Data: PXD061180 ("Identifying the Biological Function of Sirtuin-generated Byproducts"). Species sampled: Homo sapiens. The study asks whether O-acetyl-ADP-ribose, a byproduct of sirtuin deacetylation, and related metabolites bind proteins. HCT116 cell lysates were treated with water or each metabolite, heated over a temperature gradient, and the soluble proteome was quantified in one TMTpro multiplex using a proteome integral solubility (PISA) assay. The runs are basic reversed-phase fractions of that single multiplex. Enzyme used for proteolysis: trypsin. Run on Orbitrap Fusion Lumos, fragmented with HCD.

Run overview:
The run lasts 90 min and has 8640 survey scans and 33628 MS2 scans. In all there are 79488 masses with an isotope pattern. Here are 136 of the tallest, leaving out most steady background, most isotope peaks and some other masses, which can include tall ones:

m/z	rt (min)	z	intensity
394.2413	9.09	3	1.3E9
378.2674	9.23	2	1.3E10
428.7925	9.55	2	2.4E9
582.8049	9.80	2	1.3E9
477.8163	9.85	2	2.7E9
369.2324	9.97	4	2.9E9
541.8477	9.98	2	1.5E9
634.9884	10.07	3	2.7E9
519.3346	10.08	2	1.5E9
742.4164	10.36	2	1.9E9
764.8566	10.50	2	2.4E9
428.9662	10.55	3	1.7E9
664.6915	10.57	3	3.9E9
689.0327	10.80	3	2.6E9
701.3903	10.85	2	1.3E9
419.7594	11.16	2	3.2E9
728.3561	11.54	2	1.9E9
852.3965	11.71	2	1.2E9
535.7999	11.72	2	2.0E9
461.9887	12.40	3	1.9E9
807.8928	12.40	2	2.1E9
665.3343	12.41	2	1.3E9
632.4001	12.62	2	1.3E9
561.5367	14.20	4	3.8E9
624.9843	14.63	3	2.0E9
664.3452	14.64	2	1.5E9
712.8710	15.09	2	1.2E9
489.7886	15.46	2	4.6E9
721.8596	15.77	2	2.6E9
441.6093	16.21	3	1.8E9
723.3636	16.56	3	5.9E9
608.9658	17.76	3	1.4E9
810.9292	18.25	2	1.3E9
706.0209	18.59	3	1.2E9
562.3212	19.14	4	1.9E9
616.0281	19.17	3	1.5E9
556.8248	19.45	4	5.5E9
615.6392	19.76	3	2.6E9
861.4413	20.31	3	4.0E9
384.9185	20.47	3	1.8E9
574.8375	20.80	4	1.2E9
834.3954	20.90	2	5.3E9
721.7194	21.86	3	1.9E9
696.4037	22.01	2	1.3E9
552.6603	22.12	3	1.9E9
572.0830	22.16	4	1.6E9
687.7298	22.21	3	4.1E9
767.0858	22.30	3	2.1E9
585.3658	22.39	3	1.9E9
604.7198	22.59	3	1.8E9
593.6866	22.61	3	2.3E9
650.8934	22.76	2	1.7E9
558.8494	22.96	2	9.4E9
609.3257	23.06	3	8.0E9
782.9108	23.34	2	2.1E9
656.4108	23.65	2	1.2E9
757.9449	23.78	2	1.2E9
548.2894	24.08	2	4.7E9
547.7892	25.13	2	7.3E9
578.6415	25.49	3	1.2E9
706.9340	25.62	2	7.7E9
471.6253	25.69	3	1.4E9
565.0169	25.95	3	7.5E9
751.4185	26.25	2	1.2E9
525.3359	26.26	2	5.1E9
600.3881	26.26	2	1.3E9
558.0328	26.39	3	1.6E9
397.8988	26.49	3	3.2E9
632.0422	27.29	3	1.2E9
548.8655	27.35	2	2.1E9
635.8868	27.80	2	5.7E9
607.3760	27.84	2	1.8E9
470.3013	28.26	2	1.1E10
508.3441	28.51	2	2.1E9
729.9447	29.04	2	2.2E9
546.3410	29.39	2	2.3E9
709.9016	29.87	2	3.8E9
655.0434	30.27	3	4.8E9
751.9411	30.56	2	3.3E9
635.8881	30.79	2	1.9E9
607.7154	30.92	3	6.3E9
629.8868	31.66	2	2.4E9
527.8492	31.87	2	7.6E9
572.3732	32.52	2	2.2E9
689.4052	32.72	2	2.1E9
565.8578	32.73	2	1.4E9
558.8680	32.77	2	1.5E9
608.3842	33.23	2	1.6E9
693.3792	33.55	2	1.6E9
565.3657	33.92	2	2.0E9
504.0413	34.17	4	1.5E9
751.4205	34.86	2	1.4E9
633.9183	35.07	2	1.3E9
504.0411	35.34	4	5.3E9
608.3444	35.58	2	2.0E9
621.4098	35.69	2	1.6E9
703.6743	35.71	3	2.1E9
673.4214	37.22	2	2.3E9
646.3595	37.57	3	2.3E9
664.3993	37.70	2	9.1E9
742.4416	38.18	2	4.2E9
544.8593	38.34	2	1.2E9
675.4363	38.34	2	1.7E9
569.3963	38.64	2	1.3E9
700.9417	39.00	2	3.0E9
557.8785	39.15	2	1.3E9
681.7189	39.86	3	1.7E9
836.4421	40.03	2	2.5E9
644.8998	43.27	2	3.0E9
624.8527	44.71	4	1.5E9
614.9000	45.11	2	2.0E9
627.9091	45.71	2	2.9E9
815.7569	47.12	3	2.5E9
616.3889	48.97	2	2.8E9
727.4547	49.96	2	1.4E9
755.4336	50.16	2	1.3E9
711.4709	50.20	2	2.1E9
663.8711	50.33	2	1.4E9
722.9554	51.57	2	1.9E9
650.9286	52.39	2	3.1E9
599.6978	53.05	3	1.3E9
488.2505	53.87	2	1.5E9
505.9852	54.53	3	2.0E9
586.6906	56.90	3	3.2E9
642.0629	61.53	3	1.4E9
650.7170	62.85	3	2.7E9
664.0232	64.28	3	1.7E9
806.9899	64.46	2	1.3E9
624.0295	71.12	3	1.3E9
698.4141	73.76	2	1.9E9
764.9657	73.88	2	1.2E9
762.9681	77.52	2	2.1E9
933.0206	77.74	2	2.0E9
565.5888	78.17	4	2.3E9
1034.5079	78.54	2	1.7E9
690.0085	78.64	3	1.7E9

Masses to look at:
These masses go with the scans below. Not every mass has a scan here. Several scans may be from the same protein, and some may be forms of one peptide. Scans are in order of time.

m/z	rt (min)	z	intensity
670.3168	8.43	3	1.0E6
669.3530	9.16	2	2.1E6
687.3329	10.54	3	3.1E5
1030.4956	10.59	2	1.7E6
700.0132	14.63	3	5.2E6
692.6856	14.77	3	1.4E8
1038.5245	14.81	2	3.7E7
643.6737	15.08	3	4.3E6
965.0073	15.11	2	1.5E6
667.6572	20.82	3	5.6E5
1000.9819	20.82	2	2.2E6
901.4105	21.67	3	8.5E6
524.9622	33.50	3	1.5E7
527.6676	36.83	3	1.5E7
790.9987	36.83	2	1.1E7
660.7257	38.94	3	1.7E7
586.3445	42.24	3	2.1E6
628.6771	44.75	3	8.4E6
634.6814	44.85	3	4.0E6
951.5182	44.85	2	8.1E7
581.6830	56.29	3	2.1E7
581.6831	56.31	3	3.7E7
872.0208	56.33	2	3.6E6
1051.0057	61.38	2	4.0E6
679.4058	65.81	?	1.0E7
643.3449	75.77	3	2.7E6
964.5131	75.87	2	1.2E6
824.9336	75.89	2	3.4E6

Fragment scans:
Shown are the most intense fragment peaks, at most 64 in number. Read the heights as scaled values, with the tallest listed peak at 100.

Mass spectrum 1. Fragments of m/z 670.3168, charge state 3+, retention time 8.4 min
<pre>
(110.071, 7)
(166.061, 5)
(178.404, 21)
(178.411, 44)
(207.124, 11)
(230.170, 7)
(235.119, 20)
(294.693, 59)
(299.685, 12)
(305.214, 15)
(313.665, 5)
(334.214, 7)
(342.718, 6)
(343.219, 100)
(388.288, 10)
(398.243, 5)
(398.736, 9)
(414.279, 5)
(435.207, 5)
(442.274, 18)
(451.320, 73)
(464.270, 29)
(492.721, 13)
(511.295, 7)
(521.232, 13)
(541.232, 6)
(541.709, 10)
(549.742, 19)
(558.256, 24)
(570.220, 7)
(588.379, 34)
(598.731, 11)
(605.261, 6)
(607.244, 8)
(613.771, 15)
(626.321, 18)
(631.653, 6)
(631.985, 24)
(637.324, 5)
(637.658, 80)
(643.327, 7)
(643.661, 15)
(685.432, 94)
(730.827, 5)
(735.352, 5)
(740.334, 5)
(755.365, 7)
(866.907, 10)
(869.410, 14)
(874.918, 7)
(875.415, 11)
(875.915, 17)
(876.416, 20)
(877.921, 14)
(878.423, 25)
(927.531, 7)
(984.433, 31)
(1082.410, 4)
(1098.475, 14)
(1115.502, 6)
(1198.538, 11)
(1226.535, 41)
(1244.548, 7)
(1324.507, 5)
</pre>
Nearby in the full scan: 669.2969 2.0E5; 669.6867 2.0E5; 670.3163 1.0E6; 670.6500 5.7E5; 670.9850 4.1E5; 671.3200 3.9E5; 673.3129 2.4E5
Candidates, best first:
1. (+304.21)-HS(+79.97)DENDGGQPHK(+304.21)	98%
From: Nuclear cap-binding protein subunit 1 (NCBP1, Q09161)
Assigned peaks: y3++ 343.22, y3 685.43, precursor-H3PO4+++ 637.66, y1 451.32, y2++ 294.69, b9-H3PO4 1226.54, y2 588.38, b6-H3PO4 984.43, y6++ 464.27, int PH 235.12, b8-H3PO4++ 549.74, b3-H3PO4 626.32, b1 442.27, b9-H3PO4++ 613.77, cleaved tag 305.21, b5-H3PO4 869.41, b8-H3PO4 1098.48, b6-H3PO4++ 492.72, b7-H3PO4++ 521.23, int PH-CO 207.12, b8++ 598.73, b6++ 541.71, y4-NH3++ 398.74, b2-H3PO4 511.30, immonium H 110.07, y6 927.53, b4-H3PO4 755.37, b7++ 570.22, y9++ 643.33, b3-H3PO4++ 313.67, b11-H3PO4++ 730.83, a1 414.28, b5-H3PO4++ 435.21, y11-H3PO4++ 735.35, b9 1324.51, b6 1082.41

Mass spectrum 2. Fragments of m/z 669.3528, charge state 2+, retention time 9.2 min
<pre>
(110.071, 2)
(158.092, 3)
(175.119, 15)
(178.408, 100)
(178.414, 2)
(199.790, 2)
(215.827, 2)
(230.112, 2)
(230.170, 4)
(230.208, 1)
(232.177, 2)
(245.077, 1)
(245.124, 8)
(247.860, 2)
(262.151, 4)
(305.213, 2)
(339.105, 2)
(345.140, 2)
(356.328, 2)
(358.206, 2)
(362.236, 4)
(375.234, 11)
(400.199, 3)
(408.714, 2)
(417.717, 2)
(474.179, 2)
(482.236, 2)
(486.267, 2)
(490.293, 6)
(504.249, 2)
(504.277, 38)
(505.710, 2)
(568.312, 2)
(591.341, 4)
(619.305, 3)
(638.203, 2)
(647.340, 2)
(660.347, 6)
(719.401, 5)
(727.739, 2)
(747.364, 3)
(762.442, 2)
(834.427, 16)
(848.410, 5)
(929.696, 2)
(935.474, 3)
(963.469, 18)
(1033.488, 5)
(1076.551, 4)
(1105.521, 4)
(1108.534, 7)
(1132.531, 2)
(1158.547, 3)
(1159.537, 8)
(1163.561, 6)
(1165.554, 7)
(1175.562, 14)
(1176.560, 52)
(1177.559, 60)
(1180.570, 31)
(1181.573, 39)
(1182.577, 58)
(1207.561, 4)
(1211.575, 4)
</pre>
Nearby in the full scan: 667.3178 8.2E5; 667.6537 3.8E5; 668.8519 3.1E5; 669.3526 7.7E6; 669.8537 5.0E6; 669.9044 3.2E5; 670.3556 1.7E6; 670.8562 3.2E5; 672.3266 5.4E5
Candidates, best first:
1. (+304.21)-GQTQDEISR	99%
From: KH homology domain-containing protein 4 (KHDC4, Q7Z7F0)
Assigned peaks: y4 504.28, b6 963.47, b5 834.43, y1 175.12, y3 375.23, y2-NH3 245.12, precursor-H2O++ 660.35, b2 490.29, y7 848.41, b4 719.40, b7 1076.55, b1 362.24, b3 591.34, y2 262.15, y1-NH3 158.09, y6 747.36, a6 935.47, y5 619.31, int TQD 345.14, cleaved tag 305.21, y3-NH3 358.21, y4-H2O 486.27, int TQDE 474.18

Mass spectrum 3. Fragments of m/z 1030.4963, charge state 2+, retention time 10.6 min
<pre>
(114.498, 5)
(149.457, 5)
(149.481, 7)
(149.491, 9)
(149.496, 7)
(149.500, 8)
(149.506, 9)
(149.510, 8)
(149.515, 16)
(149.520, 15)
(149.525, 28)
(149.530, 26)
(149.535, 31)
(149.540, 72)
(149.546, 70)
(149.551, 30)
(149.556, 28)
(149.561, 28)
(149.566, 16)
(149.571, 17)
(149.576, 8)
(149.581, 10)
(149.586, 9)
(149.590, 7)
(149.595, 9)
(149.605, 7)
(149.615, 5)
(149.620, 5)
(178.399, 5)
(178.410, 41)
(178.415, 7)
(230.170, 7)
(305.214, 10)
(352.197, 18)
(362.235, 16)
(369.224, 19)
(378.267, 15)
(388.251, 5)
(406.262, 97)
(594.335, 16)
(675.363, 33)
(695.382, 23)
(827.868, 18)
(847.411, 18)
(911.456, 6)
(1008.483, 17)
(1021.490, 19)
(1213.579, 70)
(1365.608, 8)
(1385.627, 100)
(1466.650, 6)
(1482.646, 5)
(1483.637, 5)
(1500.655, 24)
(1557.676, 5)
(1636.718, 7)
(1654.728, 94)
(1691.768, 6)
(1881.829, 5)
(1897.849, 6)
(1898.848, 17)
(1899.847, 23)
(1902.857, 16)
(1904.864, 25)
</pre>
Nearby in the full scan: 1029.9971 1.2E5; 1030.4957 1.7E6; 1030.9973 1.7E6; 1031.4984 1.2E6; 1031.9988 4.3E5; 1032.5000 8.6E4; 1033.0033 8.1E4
Candidates, best first:
1. (+304.21)-TPGN(+0.98)GDGGSTSETPQPPR	99%
From: Mortality factor 4-like protein 1 (MORF4L1, Q9UBU8)
Assigned peaks: y14 1385.63, b1 406.26, y17 1654.73, y12 1213.58, b4 675.36, y15 1500.66, y6 695.38, precursor-H2O++ 1021.49, y3 369.22, b6 847.41, y3-NH3 352.20, y17++ 827.87, y5 594.34, a1 378.27, cleaved tag 305.21, b12 1365.61, y17-H2O 1636.72, b13 1466.65, y8 911.46, b15 1691.77, y15-NH3 1483.64, y15-H2O 1482.65, y16 1557.68

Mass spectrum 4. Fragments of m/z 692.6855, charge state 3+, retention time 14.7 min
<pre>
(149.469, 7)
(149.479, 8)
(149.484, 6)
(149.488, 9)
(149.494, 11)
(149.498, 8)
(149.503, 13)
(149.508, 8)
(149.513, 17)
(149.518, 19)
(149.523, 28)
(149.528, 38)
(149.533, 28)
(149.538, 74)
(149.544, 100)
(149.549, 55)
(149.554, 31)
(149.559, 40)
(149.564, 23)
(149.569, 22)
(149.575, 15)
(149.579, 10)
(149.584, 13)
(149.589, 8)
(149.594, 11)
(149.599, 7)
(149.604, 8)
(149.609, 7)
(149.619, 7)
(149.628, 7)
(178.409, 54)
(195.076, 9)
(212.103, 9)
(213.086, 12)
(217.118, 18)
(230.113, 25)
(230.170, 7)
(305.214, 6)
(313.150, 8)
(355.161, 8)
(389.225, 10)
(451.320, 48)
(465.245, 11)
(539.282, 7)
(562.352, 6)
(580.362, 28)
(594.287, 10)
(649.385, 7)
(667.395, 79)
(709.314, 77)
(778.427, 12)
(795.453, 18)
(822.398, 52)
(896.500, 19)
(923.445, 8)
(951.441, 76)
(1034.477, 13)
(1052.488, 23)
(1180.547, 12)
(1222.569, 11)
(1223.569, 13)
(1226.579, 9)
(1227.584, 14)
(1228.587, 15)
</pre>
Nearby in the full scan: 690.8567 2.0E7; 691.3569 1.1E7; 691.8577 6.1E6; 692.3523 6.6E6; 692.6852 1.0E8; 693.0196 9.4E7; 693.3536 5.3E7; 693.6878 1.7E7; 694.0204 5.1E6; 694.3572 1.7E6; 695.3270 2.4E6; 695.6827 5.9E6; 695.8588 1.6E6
Candidates, best first:
1. (+304.21)-C(+57.02)EDLETQTQSEK(+304.21)	99%
From: Podocalyxin (PODXL, O00592)
Assigned peaks: y3 667.40, b3 709.31, b5 951.44, b4 822.40, y1 451.32, y2 580.36, b6 1052.49, y5 896.50, y4 795.45, b6-H2O 1034.48, b7 1180.55, y4-NH3 778.43, b1 465.25, b2 594.29, y4-H2O++ 389.23, a5 923.45, y3-H2O 649.39, cleaved tag 305.21, y2-H2O 562.35

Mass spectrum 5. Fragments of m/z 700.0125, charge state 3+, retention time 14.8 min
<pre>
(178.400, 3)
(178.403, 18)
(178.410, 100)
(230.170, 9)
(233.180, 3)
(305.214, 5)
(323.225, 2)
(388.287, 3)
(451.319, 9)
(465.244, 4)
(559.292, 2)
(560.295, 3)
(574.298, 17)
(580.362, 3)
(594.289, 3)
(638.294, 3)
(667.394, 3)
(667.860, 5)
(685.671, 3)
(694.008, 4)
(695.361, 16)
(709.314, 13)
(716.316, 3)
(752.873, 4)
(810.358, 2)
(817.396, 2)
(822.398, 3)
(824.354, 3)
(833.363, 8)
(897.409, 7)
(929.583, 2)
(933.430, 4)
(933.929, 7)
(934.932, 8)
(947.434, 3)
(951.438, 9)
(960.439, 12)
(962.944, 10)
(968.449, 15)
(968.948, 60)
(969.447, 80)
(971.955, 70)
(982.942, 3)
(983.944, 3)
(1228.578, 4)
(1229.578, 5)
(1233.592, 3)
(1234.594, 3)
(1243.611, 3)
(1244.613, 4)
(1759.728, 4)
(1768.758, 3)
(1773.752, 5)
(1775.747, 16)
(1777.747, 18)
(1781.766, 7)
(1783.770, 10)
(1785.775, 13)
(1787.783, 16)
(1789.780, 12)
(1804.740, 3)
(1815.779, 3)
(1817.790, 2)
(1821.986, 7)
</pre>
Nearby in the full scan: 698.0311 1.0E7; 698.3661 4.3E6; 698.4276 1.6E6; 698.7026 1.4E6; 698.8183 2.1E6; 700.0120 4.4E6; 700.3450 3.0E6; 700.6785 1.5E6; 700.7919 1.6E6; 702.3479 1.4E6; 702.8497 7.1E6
Candidates, best first: unknown

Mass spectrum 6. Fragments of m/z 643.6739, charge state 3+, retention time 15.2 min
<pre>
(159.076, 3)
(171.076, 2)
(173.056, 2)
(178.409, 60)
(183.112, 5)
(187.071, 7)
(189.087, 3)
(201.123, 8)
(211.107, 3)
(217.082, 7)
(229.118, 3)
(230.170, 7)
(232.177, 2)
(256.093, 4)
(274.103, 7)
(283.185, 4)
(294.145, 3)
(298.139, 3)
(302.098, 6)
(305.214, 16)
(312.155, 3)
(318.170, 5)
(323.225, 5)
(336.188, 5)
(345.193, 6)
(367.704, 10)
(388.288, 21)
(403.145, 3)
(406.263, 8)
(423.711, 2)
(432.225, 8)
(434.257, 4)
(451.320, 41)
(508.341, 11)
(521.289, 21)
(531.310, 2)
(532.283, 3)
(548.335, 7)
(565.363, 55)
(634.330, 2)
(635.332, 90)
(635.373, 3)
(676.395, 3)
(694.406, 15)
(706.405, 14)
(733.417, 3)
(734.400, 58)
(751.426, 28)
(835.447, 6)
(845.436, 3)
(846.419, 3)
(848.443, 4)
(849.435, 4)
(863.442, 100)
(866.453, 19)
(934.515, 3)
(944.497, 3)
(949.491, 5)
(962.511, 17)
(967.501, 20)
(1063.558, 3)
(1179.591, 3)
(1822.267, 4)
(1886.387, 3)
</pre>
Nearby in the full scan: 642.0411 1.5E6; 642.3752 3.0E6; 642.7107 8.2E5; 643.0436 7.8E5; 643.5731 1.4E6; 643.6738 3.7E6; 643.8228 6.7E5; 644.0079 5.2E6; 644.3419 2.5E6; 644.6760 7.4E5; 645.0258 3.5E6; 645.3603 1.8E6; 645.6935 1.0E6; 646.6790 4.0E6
Candidates, best first:
1. (+304.21)-TDNVEVTDGENK(+304.21)	99%
From: PHD finger protein 3 (PHF3, Q92576)
Assigned peaks: b5 863.44, b3 635.33, b4 734.40, y2 565.36, y1 451.32, y4 751.43, b2 521.29, y6 967.50, y5 866.45, b6 962.51, cleaved tag 305.21, y3 694.41, a4 706.41, y4-NH3++ 367.70, b1 406.26, int VT 201.12, int GE 187.07, int TD 217.08, int TDG 274.10, y2-NH3 548.34, a5 835.45, int DGE 302.10, y6-H2O 949.49, int VT-H2O 183.11, y2++ 283.19, int TDG-H2O 256.09, y5-H2O 848.44, int GE-CO 159.08, b5-NH3 846.42, int TD-CO 189.09, y4-H2O 733.42, b7 1063.56, int TDGE 403.15, y3-H2O 676.40, int VE 229.12, b6-H2O 944.50, a6 934.52, int VE-H2O 211.11, b5-H2O 845.44, int DG 173.06

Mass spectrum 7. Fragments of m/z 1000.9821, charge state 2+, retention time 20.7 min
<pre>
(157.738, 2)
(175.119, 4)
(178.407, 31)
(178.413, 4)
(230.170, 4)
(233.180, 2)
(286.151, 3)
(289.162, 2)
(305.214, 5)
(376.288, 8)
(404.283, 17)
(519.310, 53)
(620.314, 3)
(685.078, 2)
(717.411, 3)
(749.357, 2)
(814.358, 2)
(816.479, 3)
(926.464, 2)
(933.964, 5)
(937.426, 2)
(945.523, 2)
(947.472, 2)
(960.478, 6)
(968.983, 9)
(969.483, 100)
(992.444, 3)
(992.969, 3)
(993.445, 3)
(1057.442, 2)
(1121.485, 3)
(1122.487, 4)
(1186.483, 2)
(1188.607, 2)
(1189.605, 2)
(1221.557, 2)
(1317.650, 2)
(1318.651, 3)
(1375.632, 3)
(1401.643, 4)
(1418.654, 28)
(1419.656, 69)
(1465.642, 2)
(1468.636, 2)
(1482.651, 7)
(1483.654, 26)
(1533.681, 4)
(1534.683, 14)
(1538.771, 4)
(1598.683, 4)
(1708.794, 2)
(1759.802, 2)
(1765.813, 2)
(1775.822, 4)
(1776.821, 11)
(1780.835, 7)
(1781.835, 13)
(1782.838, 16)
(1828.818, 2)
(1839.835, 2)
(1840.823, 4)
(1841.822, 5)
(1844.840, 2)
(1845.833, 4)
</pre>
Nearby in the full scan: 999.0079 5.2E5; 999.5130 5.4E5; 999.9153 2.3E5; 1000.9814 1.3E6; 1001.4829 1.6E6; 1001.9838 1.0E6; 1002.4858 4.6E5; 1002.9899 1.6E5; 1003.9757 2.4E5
Candidates, best first:
1. (+304.21)-VDPTVENEETFM(+15.99)NR	99%
From: Mortality factor 4-like protein 1 (MORF4L1, Q9UBU8)
Assigned peaks: b2 519.31, y12-CH4SO 1418.65, b1 404.28, precursor-CH4SO++ 968.98, a1 376.29, y12 1482.65, cleaved tag 305.21, y1 175.12, y13-CH4SO 1533.68, y9-CH4SO isotope 1122.49, b5 816.48, y5-CH4SO 620.31, y8-CH4SO isotope 993.45, y9-CH4SO 1121.49, y8-CH4SO 992.44, b9 isotope 1318.65, b4 717.41, y6-CH4SO 749.36, b9 1317.65, b6 945.52, y2 289.16, b8 1188.61

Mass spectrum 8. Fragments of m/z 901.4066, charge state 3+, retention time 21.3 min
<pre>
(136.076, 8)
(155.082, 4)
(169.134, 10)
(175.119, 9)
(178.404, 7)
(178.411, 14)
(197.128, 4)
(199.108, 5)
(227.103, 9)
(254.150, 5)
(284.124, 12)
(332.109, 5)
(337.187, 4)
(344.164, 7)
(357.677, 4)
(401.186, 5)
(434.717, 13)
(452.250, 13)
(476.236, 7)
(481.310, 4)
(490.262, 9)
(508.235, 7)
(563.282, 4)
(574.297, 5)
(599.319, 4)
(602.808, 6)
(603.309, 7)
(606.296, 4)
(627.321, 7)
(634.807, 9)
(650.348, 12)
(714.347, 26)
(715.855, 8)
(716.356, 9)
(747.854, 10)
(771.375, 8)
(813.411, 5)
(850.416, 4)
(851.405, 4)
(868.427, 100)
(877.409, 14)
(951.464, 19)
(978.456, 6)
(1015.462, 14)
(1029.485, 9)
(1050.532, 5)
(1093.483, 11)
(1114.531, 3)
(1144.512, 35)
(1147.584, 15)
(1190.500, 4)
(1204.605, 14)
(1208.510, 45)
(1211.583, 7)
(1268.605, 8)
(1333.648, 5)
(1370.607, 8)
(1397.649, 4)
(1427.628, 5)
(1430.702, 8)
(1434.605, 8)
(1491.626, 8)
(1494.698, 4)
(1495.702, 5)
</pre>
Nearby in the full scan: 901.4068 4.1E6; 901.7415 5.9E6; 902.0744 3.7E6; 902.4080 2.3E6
Candidates, best first:
1. (+304.21)-M(+15.99)FDYTDDPEGPVM(+15.99)PGSHSVER	99%
From: Nuclear cap-binding protein subunit 1 (NCBP1, Q09161)
Assigned peaks: y8 868.43, b7 1208.51, b7-CH4SO 1144.51, b3 714.35, y9-CH4SO 951.46, y11-CH4SO 1147.58, y9 1015.46, b4 877.41, y12-CH4SO 1204.61, b1 452.25, y8++ 434.72, b3-CH4SO 650.35, int PEG 284.12, b6 1093.48, y14++ 747.85, int PV-CO 169.13, int PE 227.10, b6-CH4SO 1029.49, y12++ 634.81, y14-CH4SO++ isotope 716.36, y4 490.26, y1 175.12, y7 771.38, y12 1268.61, y14-CH4SO++ 715.86, b10 1491.63, b9 1434.61, b9-CH4SO 1370.61, y14-CH4SO 1430.70, immonium Y 136.08, int PVM(+15.99) 344.16, y9++ 508.24, y11 1211.58, y5 627.32, y12-CH4SO++ isotope 603.31, y9-CH4SO++ 476.24, y12-CH4SO++ 602.81, b5 978.46, int GPVM(+15.99) 401.19, y10-CH4SO 1050.53, b4-CH4SO 813.41, int TDD 332.11, y13-CH4SO 1333.65, y11-CH4SO++ 574.30, b10-CH4SO 1427.63, int GPV 254.15, y14 isotope 1495.70, int PE-CO 199.11, y11++ 606.30, b7-H2O 1190.50, b2 599.32, y8-H2O 850.42, y8-NH3 851.41, y14 1494.70, int GP 155.08, int PV 197.13, y6++ 357.68, y13 1397.65, y10 1114.53

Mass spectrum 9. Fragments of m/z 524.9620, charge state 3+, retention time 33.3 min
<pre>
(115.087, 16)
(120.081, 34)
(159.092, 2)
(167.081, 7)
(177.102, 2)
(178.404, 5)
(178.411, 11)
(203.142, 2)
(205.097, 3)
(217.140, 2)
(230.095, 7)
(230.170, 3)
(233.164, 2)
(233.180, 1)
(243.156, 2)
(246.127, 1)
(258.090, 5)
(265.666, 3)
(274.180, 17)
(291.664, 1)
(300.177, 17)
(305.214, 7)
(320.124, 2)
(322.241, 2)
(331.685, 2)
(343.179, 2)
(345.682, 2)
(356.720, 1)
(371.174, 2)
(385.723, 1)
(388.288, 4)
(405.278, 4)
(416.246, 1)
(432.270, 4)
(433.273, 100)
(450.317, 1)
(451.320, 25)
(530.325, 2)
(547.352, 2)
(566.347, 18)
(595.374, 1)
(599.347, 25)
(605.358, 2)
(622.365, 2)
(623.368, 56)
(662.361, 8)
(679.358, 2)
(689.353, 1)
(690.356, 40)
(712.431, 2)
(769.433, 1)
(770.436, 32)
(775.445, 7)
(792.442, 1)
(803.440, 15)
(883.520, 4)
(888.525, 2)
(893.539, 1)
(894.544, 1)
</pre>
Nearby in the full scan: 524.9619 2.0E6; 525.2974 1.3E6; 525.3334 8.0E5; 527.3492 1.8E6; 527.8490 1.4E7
Candidates, best first:
1. (+304.21)-QPC(+57.02)IFGDK(+304.21)	99%
From: AP-3 complex subunit beta-1 (AP3B1, O00203)
Assigned peaks: b1 433.27, y3 623.37, b3 690.36, immonium F 120.08, y4 770.44, y1 451.32, y2 566.35, b4 803.44, a3 662.36, cleaved tag 305.21, int PC(+57.02)-CO 230.10, a4 775.45, int PC(+57.02) 258.09, a1 405.28, y5 883.52, int FG 205.10, int FG-CO 177.10, int PC(+57.02)I 371.17, b2 530.33, y3-H2O 605.36, int FGD 320.12, y4++ 385.72

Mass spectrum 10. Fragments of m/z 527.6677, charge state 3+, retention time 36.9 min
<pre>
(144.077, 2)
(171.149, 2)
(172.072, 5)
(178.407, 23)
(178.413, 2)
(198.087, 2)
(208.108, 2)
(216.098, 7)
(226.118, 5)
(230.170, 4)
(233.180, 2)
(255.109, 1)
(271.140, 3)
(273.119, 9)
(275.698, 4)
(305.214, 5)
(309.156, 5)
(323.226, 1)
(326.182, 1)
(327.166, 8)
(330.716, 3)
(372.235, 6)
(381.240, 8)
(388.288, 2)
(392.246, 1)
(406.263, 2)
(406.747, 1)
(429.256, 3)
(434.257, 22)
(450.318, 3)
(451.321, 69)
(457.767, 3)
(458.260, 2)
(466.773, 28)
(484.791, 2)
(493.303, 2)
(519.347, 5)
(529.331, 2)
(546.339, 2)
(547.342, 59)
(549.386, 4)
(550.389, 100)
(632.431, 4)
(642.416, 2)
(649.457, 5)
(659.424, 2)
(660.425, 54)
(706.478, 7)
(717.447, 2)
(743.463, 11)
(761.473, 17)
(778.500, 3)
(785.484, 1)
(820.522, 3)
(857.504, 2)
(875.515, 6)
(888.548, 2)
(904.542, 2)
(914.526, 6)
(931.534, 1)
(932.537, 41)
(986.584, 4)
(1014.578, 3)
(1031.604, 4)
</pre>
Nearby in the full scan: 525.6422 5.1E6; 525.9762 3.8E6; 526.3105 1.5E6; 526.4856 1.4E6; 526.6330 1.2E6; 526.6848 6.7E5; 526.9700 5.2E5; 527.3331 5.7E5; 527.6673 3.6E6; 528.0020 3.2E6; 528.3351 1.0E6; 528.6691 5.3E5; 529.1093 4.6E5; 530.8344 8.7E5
Candidates, best first:
1. (+304.21)-EIITNGVVK(+304.21)	99%
From: KH homology domain-containing protein 4 (KHDC4, Q7Z7F0)
Assigned peaks: y2 550.39, y1 451.32, b2 547.34, b3 660.43, b6 932.54, b1 434.26, b4 761.47, b4-H2O 743.46, int TNG 273.12, y4 706.48, int TN 216.10, b5 875.52, b6-H2O 914.53, int NG 172.07, cleaved tag 305.21, a2 519.35, y3 649.46, a3 632.43, y2++ 275.70, b7 1031.60, b7-NH3 1014.58, int NGV 271.14, y5 820.52, int NG-CO 144.08, b5-H2O 857.50, b3-H2O 642.42, y6-NH3 904.54, b2-H2O 529.33, a1 406.26, int TN-H2O 198.09, int TNG-H2O 255.11

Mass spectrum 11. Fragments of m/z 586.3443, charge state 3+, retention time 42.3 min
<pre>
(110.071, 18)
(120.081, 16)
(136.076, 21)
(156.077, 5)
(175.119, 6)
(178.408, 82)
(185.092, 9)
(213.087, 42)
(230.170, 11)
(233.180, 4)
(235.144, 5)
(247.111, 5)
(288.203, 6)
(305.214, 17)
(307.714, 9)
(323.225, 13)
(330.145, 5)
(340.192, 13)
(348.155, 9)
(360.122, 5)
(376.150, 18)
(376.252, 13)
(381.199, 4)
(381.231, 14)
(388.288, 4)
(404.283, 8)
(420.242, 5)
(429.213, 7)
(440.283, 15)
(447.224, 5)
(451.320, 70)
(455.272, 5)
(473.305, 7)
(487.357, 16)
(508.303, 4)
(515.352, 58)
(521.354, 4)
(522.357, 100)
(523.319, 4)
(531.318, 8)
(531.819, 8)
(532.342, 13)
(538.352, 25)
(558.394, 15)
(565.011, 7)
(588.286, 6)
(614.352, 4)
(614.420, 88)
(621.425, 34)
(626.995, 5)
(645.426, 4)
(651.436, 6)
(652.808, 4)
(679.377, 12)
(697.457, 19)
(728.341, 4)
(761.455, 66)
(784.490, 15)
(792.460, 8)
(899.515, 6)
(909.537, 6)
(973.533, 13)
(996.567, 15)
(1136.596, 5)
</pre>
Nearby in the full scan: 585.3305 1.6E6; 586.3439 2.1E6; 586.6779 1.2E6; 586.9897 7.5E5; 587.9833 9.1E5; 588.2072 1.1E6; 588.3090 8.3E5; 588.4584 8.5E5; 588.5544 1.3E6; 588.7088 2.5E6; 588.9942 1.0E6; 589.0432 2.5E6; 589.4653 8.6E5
Candidates, best first:
1. (+304.21)-PIVM(+15.99)PDYVAK(+304.21)	90%
Assigned peaks: y2 522.36, b3 614.42, y1 451.32, b4 761.46, b2 515.35, int PD 213.09, y3 621.43, immonium Y 136.08, b4-CH4SO 697.46, int PDY 376.15, cleaved tag 305.21, a2 487.36, y6 996.57, y4 784.49, b6 973.53, int PD-CO 185.09, precursor-CH4SO+++ 565.01, b6-CH4SO 909.54, y5 899.52, int VM(+15.99) 247.11, b7 1136.60, int M(+15.99)PD 360.12

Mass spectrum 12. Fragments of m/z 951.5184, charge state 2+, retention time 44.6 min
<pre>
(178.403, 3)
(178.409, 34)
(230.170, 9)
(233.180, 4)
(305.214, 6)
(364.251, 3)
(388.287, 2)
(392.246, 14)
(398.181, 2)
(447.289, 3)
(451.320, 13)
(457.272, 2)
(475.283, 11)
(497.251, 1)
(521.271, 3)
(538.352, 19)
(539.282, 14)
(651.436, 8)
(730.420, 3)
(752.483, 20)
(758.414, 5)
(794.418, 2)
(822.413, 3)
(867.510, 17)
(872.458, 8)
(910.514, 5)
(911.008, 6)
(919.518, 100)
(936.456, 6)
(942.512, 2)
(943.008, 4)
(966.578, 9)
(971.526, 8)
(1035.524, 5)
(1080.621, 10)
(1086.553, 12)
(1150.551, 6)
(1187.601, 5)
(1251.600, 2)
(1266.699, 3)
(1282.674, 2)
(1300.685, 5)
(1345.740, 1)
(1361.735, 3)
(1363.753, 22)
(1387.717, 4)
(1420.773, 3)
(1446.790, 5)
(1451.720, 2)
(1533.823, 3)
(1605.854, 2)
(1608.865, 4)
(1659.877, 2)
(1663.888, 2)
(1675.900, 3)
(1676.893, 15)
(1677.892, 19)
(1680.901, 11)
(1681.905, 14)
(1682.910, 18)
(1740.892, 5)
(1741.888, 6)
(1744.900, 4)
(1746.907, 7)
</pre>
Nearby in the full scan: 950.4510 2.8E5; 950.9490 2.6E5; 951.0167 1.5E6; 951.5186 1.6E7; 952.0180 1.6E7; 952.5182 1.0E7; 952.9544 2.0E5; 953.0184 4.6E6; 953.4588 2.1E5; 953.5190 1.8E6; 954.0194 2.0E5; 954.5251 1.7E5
Candidates, best first:
1. (+304.21)-SM(+15.99)PWNVDTLSK(+304.21)	99%
From: Hsp90 co-chaperone Cdc37 (CDC37, Q16543)
Assigned peaks: precursor-CH4SO++ 919.52, y9 1363.75, y4 752.48, y2 538.35, y5 867.51, b1 392.25, b2 539.28, y1 451.32, b7-CH4SO 1086.55, y6-NH3++ 475.28, y7 1080.62, y6 966.58, b5-CH4SO 872.46, y3 651.44, b6-CH4SO 971.53, cleaved tag 305.21, b7 1150.55, b5 936.46, b9-CH4SO 1300.69, b4-CH4SO 758.41, b8-CH4SO 1187.60, b6 1035.52, y10-CH4SO 1446.79, precursor-NH3++ 943.01, b10-CH4SO 1387.72, b4 822.41, a1 364.25, y8 1266.70, b2-H2O 521.27, precursor-H2O++ 942.51, int PWN 398.18, a4 794.42, b8 1251.60, b10 1451.72, y9-H2O 1345.74, int PWNV 497.25

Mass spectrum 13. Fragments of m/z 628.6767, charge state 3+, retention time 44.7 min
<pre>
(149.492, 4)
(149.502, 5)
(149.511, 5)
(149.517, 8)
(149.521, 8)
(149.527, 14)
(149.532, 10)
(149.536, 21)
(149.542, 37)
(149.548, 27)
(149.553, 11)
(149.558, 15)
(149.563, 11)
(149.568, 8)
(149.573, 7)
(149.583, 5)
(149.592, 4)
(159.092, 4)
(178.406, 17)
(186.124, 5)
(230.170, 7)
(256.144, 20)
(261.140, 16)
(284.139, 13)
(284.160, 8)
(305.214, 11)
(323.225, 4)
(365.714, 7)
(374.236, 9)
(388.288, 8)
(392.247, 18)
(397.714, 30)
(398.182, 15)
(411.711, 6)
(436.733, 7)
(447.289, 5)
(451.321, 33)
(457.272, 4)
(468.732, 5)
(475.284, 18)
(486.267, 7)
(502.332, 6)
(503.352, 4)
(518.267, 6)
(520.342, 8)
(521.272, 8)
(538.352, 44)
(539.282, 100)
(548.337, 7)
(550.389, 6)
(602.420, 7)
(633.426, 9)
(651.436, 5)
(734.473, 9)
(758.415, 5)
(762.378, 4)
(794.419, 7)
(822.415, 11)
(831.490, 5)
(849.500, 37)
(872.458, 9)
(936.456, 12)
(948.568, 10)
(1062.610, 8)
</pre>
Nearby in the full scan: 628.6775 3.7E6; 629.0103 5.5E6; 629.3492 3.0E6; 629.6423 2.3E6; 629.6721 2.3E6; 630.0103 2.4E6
Relative to scan 12, the neutral mass is about 18.01 Da lighter. Recurring here: that scan's b1, b2, b4, b5, y1, y2 and y3. Shifted by that mass: that scan's y4 to 734.47, y5 to 849.50, y6 to 948.57, y7 to 1062.61.
Candidates, best first:
1. (+304.21)-SM(+15.99)PWNVDT(-18.01)LSK(+304.21)	75%
2. (+304.21)-SM(+15.99)PWNVD(-18.01)TLSK(+304.21)	10%
From: Hsp90 co-chaperone Cdc37 (CDC37, Q16543)
Assigned peaks (first sequence): b2 539.28, y2 538.35, y5 849.50, y1 451.32, int PW-CO 256.14, b2-CH4SO 475.28, b1 392.25, int PWN 398.18, int PW 284.14, b5 936.46, b4 822.42, cleaved tag 305.21, y6 948.57, y4 734.47, b5-CH4SO 872.46, y3-H2O 633.43, y2-H2O 520.34, int T(-18.01)LS 284.16, y7 1062.61, b2-H2O 521.27, a4 794.42, y5-H2O 831.49, y3 651.44, b4-CH4SO 758.42, immonium W 159.09

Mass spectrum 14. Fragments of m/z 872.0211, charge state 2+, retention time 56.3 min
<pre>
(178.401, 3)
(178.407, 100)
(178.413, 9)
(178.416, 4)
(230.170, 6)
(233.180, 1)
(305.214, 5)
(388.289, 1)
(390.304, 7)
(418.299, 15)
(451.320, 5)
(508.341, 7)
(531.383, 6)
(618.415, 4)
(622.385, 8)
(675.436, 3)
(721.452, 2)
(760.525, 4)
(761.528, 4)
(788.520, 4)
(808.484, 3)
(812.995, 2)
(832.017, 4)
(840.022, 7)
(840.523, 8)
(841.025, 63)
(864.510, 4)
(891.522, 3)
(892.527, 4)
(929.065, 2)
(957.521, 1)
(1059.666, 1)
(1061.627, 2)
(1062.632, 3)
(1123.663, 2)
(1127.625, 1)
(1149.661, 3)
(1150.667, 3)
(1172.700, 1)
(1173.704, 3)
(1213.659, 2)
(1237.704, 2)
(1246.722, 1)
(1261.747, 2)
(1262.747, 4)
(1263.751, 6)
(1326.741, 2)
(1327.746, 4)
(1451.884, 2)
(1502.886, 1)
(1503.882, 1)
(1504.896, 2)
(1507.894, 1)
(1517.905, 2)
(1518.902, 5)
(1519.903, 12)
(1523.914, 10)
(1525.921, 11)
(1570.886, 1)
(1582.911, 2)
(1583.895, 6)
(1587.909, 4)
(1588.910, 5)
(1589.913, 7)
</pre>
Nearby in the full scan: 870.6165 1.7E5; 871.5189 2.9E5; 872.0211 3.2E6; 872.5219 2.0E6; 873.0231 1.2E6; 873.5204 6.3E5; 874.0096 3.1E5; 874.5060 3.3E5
Candidates, best first:
1. (+304.21)-ILSGIM(+15.99)SVNGK(+304.21)	99%
From: Rab GDP dissociation inhibitor beta (GDI2, P50395) (or a close relative)
Assigned peaks: b1 418.30, precursor-CH4SO++ isotope 840.52, y3 622.39, y2 508.34, precursor-CH4SO++ 840.02, a1 390.30, b2 531.38, cleaved tag 305.21, y1 451.32, b5 788.52, b3 618.42, a5 760.53, y5 808.48, b4 675.44, y6-CH4SO 891.52, y10-CH4SO 1261.75, y4 721.45, y8-CH4SO 1061.63

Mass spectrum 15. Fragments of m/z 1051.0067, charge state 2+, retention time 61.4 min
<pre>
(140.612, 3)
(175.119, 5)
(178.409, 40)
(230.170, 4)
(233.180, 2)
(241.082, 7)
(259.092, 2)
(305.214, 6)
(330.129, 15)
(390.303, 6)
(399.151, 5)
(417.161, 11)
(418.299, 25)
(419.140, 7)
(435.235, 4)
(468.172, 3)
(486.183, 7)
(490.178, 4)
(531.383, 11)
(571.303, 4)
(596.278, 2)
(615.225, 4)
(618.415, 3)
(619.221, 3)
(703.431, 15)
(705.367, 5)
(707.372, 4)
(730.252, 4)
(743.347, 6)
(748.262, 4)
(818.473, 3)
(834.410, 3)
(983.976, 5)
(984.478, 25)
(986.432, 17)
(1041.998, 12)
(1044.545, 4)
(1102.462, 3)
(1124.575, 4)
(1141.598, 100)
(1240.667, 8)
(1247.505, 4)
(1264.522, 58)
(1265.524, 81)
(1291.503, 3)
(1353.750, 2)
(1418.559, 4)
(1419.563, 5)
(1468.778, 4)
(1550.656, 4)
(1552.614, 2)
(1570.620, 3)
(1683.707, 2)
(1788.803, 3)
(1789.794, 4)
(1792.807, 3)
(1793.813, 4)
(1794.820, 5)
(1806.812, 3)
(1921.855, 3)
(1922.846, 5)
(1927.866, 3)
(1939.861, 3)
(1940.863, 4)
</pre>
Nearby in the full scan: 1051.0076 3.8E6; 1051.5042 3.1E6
Candidates, best first:
1. (+42.01)-SEASSEDLVPPLEAGAAPYR	99%
From: Tumor necrosis factor alpha-induced protein 2 (TNFAIP2, Q03169)
Assigned peaks: y11 1141.60, b3 330.13, precursor-H2O++ 1042.00, b4 417.16, y12 1240.67, b5-H2O 486.18, int SSED 419.14, b2-H2O 241.08, y7 705.37, y1 175.12, b4-H2O 399.15, b7-H2O 730.25, y3 435.24, b6-H2O 615.23, y10 1044.55, y11-NH3 1124.58, y11++ 571.30, b7 748.26, y14 1468.78, y8 834.41, y13 1353.75, b2 259.09

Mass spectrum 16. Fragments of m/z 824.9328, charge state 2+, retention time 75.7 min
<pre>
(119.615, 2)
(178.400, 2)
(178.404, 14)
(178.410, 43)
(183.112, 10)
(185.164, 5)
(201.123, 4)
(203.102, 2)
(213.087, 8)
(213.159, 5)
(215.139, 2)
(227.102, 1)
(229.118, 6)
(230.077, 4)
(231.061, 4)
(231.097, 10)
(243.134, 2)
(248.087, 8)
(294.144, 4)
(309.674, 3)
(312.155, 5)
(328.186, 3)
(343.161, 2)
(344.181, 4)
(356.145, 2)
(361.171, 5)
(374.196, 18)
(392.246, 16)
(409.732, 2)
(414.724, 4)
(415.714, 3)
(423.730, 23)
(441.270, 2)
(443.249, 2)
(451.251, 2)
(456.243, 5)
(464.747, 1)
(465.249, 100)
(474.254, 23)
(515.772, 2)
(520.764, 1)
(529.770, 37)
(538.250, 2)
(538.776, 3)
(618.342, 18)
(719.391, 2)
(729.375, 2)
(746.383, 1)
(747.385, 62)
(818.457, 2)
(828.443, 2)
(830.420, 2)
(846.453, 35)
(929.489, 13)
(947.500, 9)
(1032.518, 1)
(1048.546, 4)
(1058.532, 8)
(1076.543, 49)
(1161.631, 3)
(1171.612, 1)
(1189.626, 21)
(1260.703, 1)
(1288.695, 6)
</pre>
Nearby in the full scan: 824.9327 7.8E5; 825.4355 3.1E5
Candidates, best first:
1. (+304.21)-SPEEVTELVLDN	99%
From: Acidic leucine-rich nuclear phosphoprotein 32 family member E (ANP32E, Q9BTT0)
Assigned peaks: b4 747.39, b7 1076.54, b5 846.45, b8 1189.63, b3 618.34, b1 392.25, b6-H2O 929.49, int TE 231.10, int VT-H2O 183.11, b6 947.50, y2 248.09, int TE-H2O 213.09, b7-H2O 1058.53, b9 1288.70, int EV 229.12, y3 361.17, int LV-CO 185.16, int LV 213.16, int TEL 344.18, int VT 201.12, y2-NH3 231.06, a7 1048.55, y2-H2O 230.08, a8 1161.63, int VLD 328.19, b5-H2O 828.44, a5 818.46, int PEE 356.15, y3-H2O 343.16, b4-H2O 729.38, int EL 243.13, int EL-CO 215.14, int VTEL 443.25, int TE-CO 203.10, a4 719.39, int LVLD 441.27, b8-H2O 1171.61, a9 1260.70, int PE 227.10

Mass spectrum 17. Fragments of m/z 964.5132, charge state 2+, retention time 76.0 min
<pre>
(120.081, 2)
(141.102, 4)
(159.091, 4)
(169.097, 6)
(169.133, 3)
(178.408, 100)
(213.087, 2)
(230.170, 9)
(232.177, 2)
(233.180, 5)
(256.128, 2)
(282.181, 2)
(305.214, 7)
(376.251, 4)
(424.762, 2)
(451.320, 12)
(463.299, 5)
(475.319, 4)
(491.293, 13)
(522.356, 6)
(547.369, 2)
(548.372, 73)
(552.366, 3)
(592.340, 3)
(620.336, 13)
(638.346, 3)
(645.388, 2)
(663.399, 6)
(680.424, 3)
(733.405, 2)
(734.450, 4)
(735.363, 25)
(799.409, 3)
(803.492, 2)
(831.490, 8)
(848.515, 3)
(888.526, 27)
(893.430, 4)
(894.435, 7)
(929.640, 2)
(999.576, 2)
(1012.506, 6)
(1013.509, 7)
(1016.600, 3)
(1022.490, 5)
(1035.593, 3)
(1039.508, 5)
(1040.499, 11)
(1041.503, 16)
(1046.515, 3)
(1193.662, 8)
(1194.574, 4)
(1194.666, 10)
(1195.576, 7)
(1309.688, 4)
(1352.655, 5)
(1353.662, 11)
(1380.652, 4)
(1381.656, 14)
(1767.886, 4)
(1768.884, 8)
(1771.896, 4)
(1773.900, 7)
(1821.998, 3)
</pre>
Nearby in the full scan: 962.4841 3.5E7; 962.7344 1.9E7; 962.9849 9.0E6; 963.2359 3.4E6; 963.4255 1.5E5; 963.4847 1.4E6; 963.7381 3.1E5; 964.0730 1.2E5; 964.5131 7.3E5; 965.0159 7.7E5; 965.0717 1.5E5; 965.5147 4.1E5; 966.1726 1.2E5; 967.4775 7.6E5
Candidates, best first:
1. (+304.21)-WEN(+0.98)GTFPGWPK(+304.21)	99%
From: Splicing factor 3A subunit 3 (SF3A3, Q12874)
Assigned peaks: y2 548.37, y5 888.53, b3 735.36, b2 620.34, b1 491.29, y1 451.32, b6 1040.50, y8 isotope 1194.67, y8 1193.66, a6 isotope 1013.51, cleaved tag 305.21, a6 1012.51, a1 463.30, b6-H2O 1022.49, a9 1352.66, y3 734.45, b8 1194.57, immonium W 159.09, b5 893.43, b9 1380.65, a2 592.34, y6 1035.59, immonium F 120.08

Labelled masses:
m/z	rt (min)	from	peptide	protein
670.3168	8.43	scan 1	(+304.21)-HS(+79.97)DENDGGQPHK(+304.21)	NCBP1
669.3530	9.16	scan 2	(+304.21)-GQTQDEISR	KHDC4
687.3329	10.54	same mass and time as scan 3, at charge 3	(+304.21)-TPGN(+0.98)GDGGSTSETPQPPR	MORF4L1
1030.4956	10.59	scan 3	(+304.21)-TPGN(+0.98)GDGGSTSETPQPPR	MORF4L1
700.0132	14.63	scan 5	no label	-
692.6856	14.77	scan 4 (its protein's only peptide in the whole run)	(+304.21)-C(+57.02)EDLETQTQSEK(+304.21)	PODXL (rests on one peptide)
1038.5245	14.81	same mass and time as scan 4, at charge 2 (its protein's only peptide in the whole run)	(+304.21)-C(+57.02)EDLETQTQSEK(+304.21)	PODXL (rests on one peptide)
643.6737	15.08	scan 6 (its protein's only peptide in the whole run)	(+304.21)-TDNVEVTDGENK(+304.21)	PHF3 (rests on one peptide)
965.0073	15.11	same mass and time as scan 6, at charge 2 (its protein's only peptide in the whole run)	(+304.21)-TDNVEVTDGENK(+304.21)	PHF3 (rests on one peptide)
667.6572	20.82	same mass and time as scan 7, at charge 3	(+304.21)-VDPTVENEETFM(+15.99)NR	MORF4L1
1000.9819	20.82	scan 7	(+304.21)-VDPTVENEETFM(+15.99)NR	MORF4L1
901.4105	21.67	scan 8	(+304.21)-M(+15.99)FDYTDDPEGPVM(+15.99)PGSHSVER	NCBP1
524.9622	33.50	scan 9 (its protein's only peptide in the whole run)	(+304.21)-QPC(+57.02)IFGDK(+304.21)	AP3B1 (rests on one peptide)
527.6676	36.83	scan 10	(+304.21)-EIITNGVVK(+304.21)	KHDC4
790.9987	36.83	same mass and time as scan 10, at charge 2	(+304.21)-EIITNGVVK(+304.21)	KHDC4
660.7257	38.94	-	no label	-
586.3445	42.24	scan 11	(+304.21)-PIVM(+15.99)PDYVAK(+304.21)	-
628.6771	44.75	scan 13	(+304.21)-SM(+15.99)PWNVDT(-18.01)LSK(+304.21) (site uncertain)	CDC37
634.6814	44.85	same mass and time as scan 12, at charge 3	(+304.21)-SM(+15.99)PWNVDTLSK(+304.21)	CDC37
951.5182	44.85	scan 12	(+304.21)-SM(+15.99)PWNVDTLSK(+304.21)	CDC37
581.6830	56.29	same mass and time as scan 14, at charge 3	(+304.21)-ILSGIM(+15.99)SVNGK(+304.21)	GDI2 (or a close relative)
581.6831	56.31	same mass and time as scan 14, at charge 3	(+304.21)-ILSGIM(+15.99)SVNGK(+304.21)	GDI2 (or a close relative)
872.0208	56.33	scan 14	(+304.21)-ILSGIM(+15.99)SVNGK(+304.21)	GDI2 (or a close relative)
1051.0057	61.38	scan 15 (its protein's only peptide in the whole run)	(+42.01)-SEASSEDLVPPLEAGAAPYR	TNFAIP2 (rests on one peptide)
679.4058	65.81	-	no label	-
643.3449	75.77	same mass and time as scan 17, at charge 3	(+304.21)-WEN(+0.98)GTFPGWPK(+304.21)	SF3A3
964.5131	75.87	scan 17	(+304.21)-WEN(+0.98)GTFPGWPK(+304.21)	SF3A3
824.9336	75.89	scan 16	(+304.21)-SPEEVTELVLDN	ANP32E

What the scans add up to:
- Scans 1 and 8: 2 peptides of Nuclear cap-binding protein subunit 1 (NCBP1, Q09161). These scans cover residues 6-17 and 291-311 of its 790 residues.
- Scans 2 and 10: 2 peptides of KH homology domain-containing protein 4 (KHDC4, Q7Z7F0). These scans cover residues 123-131 and 180-188 of its 614 residues.
- Scans 3 and 7: 2 peptides of Mortality factor 4-like protein 1 (MORF4L1, Q9UBU8). These scans cover residues 156-173 and 179-192 of its 362 residues.